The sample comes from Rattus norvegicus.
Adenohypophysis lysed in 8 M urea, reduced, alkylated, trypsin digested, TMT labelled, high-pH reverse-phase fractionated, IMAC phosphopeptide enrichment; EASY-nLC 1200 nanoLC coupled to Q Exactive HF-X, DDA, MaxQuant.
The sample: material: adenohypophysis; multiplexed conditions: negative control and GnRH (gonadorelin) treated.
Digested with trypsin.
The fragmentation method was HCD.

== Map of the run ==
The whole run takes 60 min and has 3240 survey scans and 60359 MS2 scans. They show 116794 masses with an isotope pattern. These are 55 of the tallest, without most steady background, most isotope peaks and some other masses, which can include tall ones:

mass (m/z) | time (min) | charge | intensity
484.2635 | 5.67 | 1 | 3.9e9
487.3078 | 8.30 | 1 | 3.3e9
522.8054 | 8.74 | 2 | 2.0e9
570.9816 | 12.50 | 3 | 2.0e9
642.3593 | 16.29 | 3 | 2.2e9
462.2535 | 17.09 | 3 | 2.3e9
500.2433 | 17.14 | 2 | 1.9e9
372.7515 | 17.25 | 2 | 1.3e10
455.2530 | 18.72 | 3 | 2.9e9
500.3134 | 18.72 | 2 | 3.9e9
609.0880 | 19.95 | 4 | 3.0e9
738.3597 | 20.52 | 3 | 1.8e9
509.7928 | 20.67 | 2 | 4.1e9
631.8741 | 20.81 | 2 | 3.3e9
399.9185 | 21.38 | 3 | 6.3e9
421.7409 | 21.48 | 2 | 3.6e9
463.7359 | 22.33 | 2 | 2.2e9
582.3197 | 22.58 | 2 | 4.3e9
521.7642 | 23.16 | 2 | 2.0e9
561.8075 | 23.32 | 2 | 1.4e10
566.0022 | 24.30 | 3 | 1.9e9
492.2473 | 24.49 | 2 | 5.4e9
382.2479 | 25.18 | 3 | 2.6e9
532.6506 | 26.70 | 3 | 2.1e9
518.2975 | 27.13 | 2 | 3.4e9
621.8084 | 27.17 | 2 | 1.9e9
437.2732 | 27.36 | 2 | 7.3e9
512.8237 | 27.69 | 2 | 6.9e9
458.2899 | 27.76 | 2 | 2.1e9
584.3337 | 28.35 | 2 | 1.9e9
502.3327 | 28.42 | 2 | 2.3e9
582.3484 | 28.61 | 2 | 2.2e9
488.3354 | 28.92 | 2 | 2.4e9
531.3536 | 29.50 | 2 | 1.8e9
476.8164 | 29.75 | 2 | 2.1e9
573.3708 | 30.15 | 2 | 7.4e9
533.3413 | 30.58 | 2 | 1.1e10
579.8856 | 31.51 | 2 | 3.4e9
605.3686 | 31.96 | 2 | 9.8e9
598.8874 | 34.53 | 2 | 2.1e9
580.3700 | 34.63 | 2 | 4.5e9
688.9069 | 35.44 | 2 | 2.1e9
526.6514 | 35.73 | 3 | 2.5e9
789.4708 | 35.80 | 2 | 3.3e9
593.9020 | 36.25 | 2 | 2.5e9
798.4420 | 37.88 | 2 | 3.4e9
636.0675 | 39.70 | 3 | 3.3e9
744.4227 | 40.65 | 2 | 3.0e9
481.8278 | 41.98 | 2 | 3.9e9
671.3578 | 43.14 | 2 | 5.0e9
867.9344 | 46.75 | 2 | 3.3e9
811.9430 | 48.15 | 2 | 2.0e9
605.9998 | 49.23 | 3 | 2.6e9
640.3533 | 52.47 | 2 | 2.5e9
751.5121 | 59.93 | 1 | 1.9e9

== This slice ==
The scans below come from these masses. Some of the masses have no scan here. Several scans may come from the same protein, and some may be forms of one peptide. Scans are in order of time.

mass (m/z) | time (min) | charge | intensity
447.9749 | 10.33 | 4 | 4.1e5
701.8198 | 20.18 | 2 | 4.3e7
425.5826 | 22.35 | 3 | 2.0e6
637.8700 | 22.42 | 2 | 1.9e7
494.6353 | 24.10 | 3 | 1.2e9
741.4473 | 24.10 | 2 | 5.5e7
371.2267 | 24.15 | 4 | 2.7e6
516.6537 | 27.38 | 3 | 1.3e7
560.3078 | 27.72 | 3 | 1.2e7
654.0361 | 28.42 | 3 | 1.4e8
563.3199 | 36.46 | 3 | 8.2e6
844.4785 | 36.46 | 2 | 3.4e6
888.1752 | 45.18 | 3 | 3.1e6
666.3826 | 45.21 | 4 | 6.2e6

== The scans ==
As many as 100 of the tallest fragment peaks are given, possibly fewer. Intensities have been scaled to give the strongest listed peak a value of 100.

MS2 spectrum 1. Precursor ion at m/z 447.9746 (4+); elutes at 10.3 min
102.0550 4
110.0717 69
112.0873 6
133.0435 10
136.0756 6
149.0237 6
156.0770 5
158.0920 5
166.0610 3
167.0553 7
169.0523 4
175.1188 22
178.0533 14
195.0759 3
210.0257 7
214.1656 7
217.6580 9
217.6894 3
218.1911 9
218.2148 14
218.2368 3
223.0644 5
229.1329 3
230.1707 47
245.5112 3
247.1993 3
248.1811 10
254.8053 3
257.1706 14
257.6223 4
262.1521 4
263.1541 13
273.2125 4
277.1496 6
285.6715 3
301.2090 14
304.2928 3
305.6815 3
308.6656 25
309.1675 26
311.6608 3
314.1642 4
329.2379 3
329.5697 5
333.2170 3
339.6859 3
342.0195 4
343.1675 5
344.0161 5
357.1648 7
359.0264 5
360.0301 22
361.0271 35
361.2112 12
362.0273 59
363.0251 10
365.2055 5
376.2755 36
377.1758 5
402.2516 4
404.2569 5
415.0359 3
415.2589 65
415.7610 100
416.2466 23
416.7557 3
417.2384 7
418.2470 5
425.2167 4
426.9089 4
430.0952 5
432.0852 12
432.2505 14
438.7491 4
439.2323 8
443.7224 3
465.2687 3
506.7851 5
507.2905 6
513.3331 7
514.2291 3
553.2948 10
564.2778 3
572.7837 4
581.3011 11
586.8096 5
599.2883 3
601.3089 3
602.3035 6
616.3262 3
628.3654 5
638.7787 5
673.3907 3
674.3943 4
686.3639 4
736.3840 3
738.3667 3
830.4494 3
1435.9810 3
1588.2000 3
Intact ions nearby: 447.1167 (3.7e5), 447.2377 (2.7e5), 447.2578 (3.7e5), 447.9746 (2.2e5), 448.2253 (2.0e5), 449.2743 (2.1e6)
Peaks accounted for: 376.2755 (y1 +K(+229.16)), 513.3331 (y2 +H), 257.1706 (y2++), 628.3654 (y3 +D), 365.2055 (y4++ +T), 830.4494 (y5 +T), 465.2687 (y6++ +V), 301.2090 (b1 +(+229.16)-A), 553.2948 (b3 +DH), 277.1496 (b3++), 357.1648 (b4++ +C(+57.02)), 638.7787 (b9++), 305.6815 (y3-H2O++), 273.2125 (a1), 443.7224 (p-NH3++++), 110.0717 (H immonium), 133.0435 (C(cam) immonium), 230.1707 (whole tag)
Candidate: (+229.16)-ADHC(+57.02)M(+15.99)VTTDHK(+229.16), 0.99

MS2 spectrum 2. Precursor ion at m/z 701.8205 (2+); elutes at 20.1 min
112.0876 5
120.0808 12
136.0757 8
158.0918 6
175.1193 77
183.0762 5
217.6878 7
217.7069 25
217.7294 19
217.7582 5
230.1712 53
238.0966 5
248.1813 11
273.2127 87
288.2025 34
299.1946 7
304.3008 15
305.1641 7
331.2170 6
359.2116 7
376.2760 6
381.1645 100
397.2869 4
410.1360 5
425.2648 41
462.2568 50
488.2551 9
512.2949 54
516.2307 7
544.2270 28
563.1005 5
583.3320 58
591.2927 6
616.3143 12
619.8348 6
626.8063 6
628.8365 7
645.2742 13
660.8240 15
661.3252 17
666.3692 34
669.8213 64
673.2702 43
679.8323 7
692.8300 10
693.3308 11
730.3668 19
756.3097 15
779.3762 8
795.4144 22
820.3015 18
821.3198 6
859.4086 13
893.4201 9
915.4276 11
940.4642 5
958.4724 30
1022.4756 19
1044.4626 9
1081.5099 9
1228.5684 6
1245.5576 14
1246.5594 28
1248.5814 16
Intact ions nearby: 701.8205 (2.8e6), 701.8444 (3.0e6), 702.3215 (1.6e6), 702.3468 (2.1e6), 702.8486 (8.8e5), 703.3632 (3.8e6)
Peaks accounted for: 175.1193 (y1 +R), 288.2025 (y2 +L), 425.2648 (y3 +H), 512.2949 (y4 +S), 583.3320 (y5 +A), 730.3668 (y6 +M(+15.99)), 859.4086 (y7 +E), 1022.4756 (y8 +Y), 381.1645 (b1 +(+229.16)-C(+47.98)), 544.2270 (b2 +Y), 673.2702 (b3 +E), 820.3015 (b4 +M(+15.99)), 158.0918 (y1-NH3), 666.3692 (y6-CH4SO), 795.4144 (y7-CH4SO), 958.4724 (y8-CH4SO), 756.3097 (b4-CH4SO), 516.2307 (a2), 645.2742 (a3), 669.8213 (p-CH4SO++), 112.0876 (R-NH3 immonium), 136.0757 (Y immonium), 230.1712 (whole tag)
Candidate: (+229.16)-C(+47.98)YEM(+15.99)ASHLR, 0.90

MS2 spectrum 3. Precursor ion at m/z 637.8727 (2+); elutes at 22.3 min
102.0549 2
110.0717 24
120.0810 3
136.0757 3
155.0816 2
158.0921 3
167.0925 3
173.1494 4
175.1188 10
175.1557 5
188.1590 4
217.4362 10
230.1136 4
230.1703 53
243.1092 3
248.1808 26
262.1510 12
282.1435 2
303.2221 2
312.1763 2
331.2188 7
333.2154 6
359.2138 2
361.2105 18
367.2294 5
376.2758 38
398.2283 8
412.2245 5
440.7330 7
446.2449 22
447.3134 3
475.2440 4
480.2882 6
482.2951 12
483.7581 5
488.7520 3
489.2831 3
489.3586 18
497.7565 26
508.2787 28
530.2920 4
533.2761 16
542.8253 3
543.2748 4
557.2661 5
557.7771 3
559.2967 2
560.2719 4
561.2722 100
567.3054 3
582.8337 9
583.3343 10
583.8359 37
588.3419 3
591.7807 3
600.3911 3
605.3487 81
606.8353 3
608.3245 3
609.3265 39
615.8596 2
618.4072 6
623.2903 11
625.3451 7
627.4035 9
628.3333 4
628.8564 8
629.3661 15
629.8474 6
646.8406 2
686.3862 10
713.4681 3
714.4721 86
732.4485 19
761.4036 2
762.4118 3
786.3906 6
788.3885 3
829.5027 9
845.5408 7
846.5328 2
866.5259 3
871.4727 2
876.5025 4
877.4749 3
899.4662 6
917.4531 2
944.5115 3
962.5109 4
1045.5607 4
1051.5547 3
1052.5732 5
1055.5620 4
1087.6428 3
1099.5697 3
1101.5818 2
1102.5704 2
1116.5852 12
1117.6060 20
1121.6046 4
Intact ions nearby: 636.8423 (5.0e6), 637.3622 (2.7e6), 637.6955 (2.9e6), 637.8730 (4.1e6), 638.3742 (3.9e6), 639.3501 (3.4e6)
Peaks accounted for: 376.2758 (y1 +K(+229.16)), 489.3586 (y2 +L), 714.4721 (y4 +PQ), 829.5027 (y5 +D), 331.2188 (b1 +(+229.16)-T), 446.2449 (b2 +D), 561.2722 (b3 +D), 786.3906 (b5 +PQ), 899.4662 (b6 +L), 600.3911 (y3-NH3), 303.2221 (a1), 533.2761 (a3), 871.4727 (a6), 629.3661 (p-NH3++), 230.1703 (whole tag)
Candidate: (+229.16)-TDDPQLK(+229.16), 0.75; else (+229.16)-TDDPQIK(+229.16), 0.15

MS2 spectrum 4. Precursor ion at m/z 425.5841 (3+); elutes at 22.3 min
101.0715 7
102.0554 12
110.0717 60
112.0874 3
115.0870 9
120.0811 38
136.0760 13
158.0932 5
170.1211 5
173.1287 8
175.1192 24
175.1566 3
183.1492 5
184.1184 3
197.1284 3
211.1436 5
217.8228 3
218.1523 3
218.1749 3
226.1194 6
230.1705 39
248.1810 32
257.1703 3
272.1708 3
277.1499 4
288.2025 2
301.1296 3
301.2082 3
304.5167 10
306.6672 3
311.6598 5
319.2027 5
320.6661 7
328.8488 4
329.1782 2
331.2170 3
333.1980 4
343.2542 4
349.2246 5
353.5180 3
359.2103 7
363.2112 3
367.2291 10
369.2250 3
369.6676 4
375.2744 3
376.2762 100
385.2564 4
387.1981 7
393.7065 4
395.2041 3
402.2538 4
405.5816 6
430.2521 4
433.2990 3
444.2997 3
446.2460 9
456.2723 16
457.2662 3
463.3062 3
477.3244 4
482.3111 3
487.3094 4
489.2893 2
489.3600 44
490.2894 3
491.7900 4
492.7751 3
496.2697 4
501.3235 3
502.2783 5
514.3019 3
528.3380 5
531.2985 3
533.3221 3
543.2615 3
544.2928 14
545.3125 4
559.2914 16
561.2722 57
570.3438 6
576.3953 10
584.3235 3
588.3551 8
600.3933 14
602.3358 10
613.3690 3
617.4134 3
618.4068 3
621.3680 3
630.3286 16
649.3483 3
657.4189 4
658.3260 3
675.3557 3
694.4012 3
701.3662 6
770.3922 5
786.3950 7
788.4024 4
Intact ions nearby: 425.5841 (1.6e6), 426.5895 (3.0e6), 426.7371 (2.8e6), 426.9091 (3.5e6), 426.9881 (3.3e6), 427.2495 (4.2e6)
Peaks accounted for: 376.2762 (y1 +K(+229.16)), 489.3600 (y2 +L), 617.4134 (y3 +Q), 331.2170 (b1 +(+229.16)-T), 446.2460 (b2 +D), 561.2722 (b3 +D), 658.3260 (b4 +P), 600.3933 (y3-NH3), 349.2246 (y4-NH3++), 543.2615 (b3-H2O), 630.3286 (a4), 101.0715 (Q immonium), 230.1705 (whole tag)
Candidate: (+229.16)-TDDPQLK(+229.16), 0.80; else (+229.16)-TDDPQIK(+229.16), 0.15

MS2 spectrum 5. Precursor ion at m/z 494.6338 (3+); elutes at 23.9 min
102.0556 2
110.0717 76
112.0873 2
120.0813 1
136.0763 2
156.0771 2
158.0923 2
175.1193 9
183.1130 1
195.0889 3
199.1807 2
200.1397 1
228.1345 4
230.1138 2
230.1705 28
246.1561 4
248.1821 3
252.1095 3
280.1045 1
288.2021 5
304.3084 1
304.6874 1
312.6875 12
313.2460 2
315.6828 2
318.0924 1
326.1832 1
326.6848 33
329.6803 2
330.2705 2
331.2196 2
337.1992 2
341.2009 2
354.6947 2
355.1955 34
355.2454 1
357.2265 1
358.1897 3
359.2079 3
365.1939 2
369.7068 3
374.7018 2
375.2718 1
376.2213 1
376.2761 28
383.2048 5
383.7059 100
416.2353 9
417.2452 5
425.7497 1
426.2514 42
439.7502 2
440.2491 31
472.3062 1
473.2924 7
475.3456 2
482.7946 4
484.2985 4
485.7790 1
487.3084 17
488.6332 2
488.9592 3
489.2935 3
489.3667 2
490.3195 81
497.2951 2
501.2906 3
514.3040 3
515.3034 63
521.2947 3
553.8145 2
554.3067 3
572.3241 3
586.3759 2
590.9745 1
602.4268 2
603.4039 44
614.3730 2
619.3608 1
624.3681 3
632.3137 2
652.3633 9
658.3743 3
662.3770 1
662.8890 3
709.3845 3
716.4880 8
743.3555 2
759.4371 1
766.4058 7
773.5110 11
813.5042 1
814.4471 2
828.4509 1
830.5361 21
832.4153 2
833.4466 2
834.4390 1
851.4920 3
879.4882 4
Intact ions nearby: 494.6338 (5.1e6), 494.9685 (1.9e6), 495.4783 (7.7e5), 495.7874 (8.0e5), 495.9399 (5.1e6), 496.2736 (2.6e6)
Peaks accounted for: 376.2761 (y1 +K(+229.16)), 490.3195 (y2 +N), 603.4039 (y3 +I), 716.4880 (y4 +L), 773.5110 (y5 +G), 830.5361 (y6 +G), 484.2985 (y7++ +H), 416.2353 (b2 +(+229.16)-EG), 515.3034 (b3 +V), 652.3633 (b4 +H), 326.6848 (b4++), 709.3845 (b5 +G), 355.1955 (b5++), 766.4058 (b6 +G), 383.7059 (b6++), 879.4882 (b7 +L), 440.2491 (b7++), 553.8145 (b9++ +IN), 472.3062 (y2-H2O), 473.2924 (y2-NH3), 586.3759 (y3-NH3), 813.5042 (y6-NH3), 497.2951 (b3-H2O), 374.7018 (b6-H2O++), 331.2196 (a1), 487.3084 (a3), 624.3681 (a4), 851.4920 (a7), 488.6332 (p-H2O+++), 488.9592 (p-NH3+++), 195.0889 (int(HG)), 200.1397 (int(IN-CO)), 228.1345 (int(IN)), 252.1095 (int(HGG)), 365.1939 (int(HGGL)), 102.0556 (E immonium), 110.0717 (H immonium), 230.1705 (whole tag), 489.2935 (p-NH3+++ isotope)
Candidate: (+229.16)-EGVHGGLINK(+229.16), 0.99

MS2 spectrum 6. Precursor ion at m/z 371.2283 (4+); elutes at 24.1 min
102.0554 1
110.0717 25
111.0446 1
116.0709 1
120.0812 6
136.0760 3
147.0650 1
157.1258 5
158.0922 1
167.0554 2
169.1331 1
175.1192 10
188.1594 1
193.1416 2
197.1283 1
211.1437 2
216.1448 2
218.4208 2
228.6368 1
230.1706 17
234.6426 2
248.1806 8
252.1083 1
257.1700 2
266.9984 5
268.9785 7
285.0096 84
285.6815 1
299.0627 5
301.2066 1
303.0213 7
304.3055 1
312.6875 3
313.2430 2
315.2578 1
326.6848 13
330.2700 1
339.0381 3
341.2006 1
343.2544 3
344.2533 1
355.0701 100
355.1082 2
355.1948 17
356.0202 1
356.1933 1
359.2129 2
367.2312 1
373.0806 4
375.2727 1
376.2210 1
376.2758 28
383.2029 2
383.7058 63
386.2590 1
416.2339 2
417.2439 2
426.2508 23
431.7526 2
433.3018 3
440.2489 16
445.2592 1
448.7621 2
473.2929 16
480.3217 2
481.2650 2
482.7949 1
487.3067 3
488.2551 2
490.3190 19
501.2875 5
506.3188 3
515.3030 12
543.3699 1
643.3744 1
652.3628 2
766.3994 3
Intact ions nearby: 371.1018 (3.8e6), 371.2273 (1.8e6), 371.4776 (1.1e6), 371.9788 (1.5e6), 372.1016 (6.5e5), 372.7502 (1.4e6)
Same neutral mass as scan 5, at another charge and at about the same time. The peaks in common include scan 5's b4, b4++, b5++, b6, b6++, b7++, y1 and y2.
Peaks accounted for: 376.2758 (y1 +K(+229.16)), 490.3190 (y2 +N), 359.2129 (b1 +(+229.16)-E), 416.2339 (b2 +G), 515.3030 (b3 +V), 652.3628 (b4 +H), 326.6848 (b4++), 355.1948 (b5++ +G), 766.3994 (b6 +G), 383.7058 (b6++), 440.2489 (b7++ +L), 473.2929 (y2-NH3), 487.3067 (a3), 252.1083 (int(HGG)), 102.0554 (E immonium), 110.0717 (H immonium), 230.1706 (whole tag)
Candidate: (+229.16)-EGVHGGLINK(+229.16), 0.99

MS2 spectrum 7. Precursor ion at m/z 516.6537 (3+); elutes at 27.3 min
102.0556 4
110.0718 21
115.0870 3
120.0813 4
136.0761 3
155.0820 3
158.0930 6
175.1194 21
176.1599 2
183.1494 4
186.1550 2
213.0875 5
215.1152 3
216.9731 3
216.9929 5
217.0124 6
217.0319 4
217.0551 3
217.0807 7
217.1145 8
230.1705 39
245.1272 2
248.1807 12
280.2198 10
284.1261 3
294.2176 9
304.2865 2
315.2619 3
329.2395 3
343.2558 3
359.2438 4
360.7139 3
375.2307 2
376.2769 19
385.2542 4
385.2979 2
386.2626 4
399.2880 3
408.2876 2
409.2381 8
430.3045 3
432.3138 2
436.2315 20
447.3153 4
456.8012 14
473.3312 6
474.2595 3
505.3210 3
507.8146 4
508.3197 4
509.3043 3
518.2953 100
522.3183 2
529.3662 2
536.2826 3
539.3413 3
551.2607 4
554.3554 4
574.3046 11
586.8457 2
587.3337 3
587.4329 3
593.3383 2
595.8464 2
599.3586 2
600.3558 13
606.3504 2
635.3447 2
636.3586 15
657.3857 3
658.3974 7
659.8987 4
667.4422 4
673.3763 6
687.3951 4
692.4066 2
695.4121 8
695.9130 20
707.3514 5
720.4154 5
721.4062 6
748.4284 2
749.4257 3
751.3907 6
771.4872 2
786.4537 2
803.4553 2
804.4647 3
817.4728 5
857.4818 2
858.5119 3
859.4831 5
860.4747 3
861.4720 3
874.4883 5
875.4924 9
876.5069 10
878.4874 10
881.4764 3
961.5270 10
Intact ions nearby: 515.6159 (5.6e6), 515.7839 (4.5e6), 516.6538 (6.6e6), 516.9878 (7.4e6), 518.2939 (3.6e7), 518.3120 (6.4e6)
Peaks accounted for: 376.2769 (y1 +K(+229.16)), 505.3210 (y2 +E), 636.3586 (y3 +M), 751.3907 (y4 +D), 961.5270 (y6 +PI), 587.4329 (b1 +(+229.16)-K(+229.16)), 294.2176 (b1++), 399.2880 (b3++ +PI), 456.8012 (b4++ +D), 522.3183 (b5++ +M), 586.8457 (b6++ +E), 102.0556 (E immonium), 230.1705 (whole tag)
Candidate: (+229.16)-K(+229.16)PIDMEK(+229.16), 0.90

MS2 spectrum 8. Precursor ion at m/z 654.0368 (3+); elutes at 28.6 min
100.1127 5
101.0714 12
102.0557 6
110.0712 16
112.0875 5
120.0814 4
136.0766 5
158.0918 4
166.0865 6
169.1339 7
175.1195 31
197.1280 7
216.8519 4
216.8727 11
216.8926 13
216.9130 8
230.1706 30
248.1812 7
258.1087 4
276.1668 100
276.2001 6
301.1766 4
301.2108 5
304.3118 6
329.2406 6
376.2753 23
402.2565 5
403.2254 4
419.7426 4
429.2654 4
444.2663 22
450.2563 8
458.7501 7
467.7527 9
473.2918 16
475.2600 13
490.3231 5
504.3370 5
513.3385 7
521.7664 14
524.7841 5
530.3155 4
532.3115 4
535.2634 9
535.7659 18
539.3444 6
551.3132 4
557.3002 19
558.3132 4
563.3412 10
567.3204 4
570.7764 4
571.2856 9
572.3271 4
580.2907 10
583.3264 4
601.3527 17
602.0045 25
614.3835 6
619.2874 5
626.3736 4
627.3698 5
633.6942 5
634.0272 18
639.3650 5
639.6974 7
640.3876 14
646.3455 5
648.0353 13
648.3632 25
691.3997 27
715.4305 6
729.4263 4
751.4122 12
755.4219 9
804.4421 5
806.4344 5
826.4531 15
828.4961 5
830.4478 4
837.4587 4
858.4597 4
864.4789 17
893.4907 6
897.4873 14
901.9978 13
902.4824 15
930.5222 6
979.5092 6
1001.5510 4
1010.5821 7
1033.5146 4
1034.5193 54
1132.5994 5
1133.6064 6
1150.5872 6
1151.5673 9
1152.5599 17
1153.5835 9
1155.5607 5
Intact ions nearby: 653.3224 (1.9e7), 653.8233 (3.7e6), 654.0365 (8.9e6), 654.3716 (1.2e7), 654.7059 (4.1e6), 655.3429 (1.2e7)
Peaks accounted for: no assignments
Candidate: no reliable match

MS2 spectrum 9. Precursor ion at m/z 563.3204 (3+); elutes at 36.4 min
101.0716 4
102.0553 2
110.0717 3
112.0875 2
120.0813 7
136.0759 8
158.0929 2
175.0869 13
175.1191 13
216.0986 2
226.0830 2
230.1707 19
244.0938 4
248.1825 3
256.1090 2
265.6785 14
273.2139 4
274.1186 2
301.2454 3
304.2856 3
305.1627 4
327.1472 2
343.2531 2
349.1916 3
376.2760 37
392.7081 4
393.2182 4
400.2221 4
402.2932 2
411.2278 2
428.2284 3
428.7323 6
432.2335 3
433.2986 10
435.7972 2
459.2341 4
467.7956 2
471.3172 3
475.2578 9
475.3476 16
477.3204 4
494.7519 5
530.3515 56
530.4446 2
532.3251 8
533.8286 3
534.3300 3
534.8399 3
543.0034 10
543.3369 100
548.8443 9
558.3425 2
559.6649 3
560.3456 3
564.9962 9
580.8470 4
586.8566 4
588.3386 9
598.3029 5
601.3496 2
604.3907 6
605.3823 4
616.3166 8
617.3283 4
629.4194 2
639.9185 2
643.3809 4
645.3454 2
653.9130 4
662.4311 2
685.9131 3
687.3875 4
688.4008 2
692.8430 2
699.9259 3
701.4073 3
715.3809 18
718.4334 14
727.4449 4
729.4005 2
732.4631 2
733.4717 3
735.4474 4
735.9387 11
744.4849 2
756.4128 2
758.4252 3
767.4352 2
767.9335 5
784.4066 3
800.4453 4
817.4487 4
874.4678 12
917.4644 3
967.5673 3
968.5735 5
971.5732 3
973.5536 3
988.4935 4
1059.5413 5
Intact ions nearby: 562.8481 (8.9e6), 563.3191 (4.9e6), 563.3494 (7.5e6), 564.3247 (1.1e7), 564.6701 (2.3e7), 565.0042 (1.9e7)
Peaks accounted for: 376.2760 (y1 +K(+229.16)), 433.2986 (y2 +G), 530.3515 (y3 +P), 265.6785 (y3++), 629.4194 (y4 +V), 973.5536 (y7 +W(+15.99)AA), 432.2335 (b2 +(+229.16)-DS), 616.3166 (b4 +PS), 715.3809 (b5 +V), 917.4644 (b6 +W(+15.99)), 988.4935 (b7 +A), 1059.5413 (b8 +A), 598.3029 (b4-H2O), 687.3875 (a5), 230.1707 (whole tag)
Candidate: (+229.16)-DSPSVW(+15.99)AAVPGK(+229.16), 0.90

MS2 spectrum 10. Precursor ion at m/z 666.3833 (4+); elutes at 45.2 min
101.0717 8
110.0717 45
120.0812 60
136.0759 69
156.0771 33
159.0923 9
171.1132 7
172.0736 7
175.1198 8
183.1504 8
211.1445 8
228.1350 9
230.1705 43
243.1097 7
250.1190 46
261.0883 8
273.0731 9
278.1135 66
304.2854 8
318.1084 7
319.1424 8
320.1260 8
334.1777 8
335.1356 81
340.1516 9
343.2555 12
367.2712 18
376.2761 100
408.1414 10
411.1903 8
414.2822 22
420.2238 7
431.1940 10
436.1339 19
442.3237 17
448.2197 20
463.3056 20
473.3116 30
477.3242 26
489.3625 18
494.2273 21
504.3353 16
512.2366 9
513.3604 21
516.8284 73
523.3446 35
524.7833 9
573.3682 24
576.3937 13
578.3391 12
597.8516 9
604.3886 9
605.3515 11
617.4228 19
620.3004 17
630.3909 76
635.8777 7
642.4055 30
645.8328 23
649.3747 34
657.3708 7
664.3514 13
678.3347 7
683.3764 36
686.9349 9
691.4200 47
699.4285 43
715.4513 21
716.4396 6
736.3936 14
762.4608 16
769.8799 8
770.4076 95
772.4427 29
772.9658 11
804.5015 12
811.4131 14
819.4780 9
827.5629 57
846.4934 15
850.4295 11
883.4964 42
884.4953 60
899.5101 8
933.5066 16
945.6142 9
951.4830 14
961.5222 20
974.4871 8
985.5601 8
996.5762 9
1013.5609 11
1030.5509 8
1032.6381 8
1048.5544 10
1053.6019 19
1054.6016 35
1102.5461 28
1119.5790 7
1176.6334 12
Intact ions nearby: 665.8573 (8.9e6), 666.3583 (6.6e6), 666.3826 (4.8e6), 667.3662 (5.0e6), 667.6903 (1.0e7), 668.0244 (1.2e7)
Peaks accounted for: 376.2761 (y1 +K(+229.16)), 367.2712 (y2++ +K(+229.16)), 945.6142 (y4 +PD), 473.3116 (y4++), 1032.6381 (y5 +S), 516.8284 (y5++), 573.3682 (y6++ +I), 630.3909 (y7++ +N), 686.9349 (y8++ +I), 715.4513 (y9++ +G), 343.2555 (b1 +(+229.16)-L), 442.3237 (b2 +V), 513.3604 (b3 +A), 642.4055 (b4 +E), 699.4285 (b5 +G), 846.4934 (b6 +F), 961.5222 (b7 +D), 1048.5544 (b8 +S), 1030.5509 (b8-H2O), 243.1097 (int(ANG)), 320.1260 (int(GFD)), 120.0812 (F immonium), 230.1705 (whole tag)
Candidate: (+229.16)-LVAEGFDSANGINISPDK(+229.16)K(+229.16), 0.99

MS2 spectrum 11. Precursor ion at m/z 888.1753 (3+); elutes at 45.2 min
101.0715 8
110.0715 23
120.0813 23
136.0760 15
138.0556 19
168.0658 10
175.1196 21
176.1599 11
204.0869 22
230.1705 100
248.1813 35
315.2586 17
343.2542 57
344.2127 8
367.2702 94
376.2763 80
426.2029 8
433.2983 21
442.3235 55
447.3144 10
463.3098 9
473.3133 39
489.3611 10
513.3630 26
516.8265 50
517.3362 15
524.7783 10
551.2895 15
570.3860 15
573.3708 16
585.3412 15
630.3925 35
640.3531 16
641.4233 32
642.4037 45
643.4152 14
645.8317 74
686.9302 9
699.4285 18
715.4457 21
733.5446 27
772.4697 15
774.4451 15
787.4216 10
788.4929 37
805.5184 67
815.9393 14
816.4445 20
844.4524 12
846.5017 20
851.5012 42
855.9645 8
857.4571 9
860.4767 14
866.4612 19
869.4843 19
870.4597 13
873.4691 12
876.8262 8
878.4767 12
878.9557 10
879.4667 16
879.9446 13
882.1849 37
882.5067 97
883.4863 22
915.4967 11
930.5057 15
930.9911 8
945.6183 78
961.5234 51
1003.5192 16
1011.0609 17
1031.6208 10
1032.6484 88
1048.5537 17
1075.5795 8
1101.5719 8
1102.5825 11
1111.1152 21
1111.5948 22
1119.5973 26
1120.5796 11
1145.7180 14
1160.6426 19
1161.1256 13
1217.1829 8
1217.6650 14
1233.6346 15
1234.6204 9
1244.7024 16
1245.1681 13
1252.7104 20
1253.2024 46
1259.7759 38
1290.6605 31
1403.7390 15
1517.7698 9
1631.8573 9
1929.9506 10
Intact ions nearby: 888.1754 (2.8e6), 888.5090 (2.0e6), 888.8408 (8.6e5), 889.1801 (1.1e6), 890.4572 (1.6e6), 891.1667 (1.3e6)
The same neutral mass as scan 10, at another charge and at about the same time. Recurring here: that scan's y4, y4++, y5, y5++, y6++, y7++, y8++ and y9++.
Peaks accounted for: 376.2763 (y1 +K(+229.16)), 733.5446 (y2 +K(+229.16)), 367.2702 (y2++), 945.6183 (y4 +PD), 473.3133 (y4++), 1032.6484 (y5 +S), 516.8265 (y5++), 1145.7180 (y6 +I), 573.3708 (y6++), 1259.7759 (y7 +N), 630.3925 (y7++), 686.9302 (y8++ +I), 715.4457 (y9++ +G), 772.4697 (y10++ +N), 851.5012 (y12++ +SA), 1011.0609 (y15++ +GFD), 1075.5795 (y16++ +E), 1111.1152 (y17++ +A), 1160.6426 (y18++ +V), 343.2542 (b1 +(+229.16)-L), 442.3235 (b2 +V), 513.3630 (b3 +A), 642.4037 (b4 +E), 699.4285 (b5 +G), 846.5017 (b6 +F), 961.5234 (b7 +D), 1048.5537 (b8 +S), 1119.5973 (b9 +A), 1233.6346 (b10 +N), 1290.6605 (b11 +G), 1403.7390 (b12 +I), 1517.7698 (b13 +N), 1929.9506 (b17), 1102.5825 (y17-NH3++), 1101.5719 (b9-H2O), 315.2586 (a1), 882.1849 (p-H2O+++), 882.5067 (p-NH3+++), 120.0813 (F immonium), 230.1705 (whole tag)
Candidate: (+229.16)-LVAEGFDSANGINISPDK(+229.16)K(+229.16), 0.99

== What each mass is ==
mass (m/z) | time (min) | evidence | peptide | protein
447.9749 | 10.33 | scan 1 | (+229.16)-ADHC(+57.02)M(+15.99)VTTDHK(+229.16) | Trappc10
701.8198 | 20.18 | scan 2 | (+229.16)-C(+47.98)YEM(+15.99)ASHLR | Pfn1
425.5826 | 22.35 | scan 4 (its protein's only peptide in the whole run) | (+229.16)-TDDPQLK(+229.16) (I or L uncertain) | Atf1 (rests on one peptide)
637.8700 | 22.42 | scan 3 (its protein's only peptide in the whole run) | (+229.16)-TDDPQLK(+229.16) (I or L uncertain) | Atf1 (rests on one peptide)
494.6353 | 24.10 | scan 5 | (+229.16)-EGVHGGLINK(+229.16) | Pfn1
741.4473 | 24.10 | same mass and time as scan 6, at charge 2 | (+229.16)-EGVHGGLINK(+229.16) | Pfn1
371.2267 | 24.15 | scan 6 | (+229.16)-EGVHGGLINK(+229.16) | Pfn1
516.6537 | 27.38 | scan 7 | (+229.16)-K(+229.16)PIDMEK(+229.16) | Trappc10
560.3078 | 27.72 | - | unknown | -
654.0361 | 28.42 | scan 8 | unknown | -
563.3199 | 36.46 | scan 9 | (+229.16)-DSPSVW(+15.99)AAVPGK(+229.16) | Pfn1
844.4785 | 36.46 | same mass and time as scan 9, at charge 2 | (+229.16)-DSPSVW(+15.99)AAVPGK(+229.16) | Pfn1
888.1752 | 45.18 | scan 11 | (+229.16)-LVAEGFDSANGINISPDK(+229.16)K(+229.16) | Pon2
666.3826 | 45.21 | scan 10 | (+229.16)-LVAEGFDSANGINISPDK(+229.16)K(+229.16) | Pon2

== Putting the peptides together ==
- Scans 1 and 7: 2 peptides of Trafficking protein particle complex subunit 10 (Trappc10, F1MAQ4). These scans cover residues 286-292 and 913-923 of its 1259 residues.
- Scans 2, 5, 6 and 9: 3 peptides of Profilin-1 (Pfn1, P62963). These scans cover residues 27-38, 117-126 and 128-136 of its 140 residues.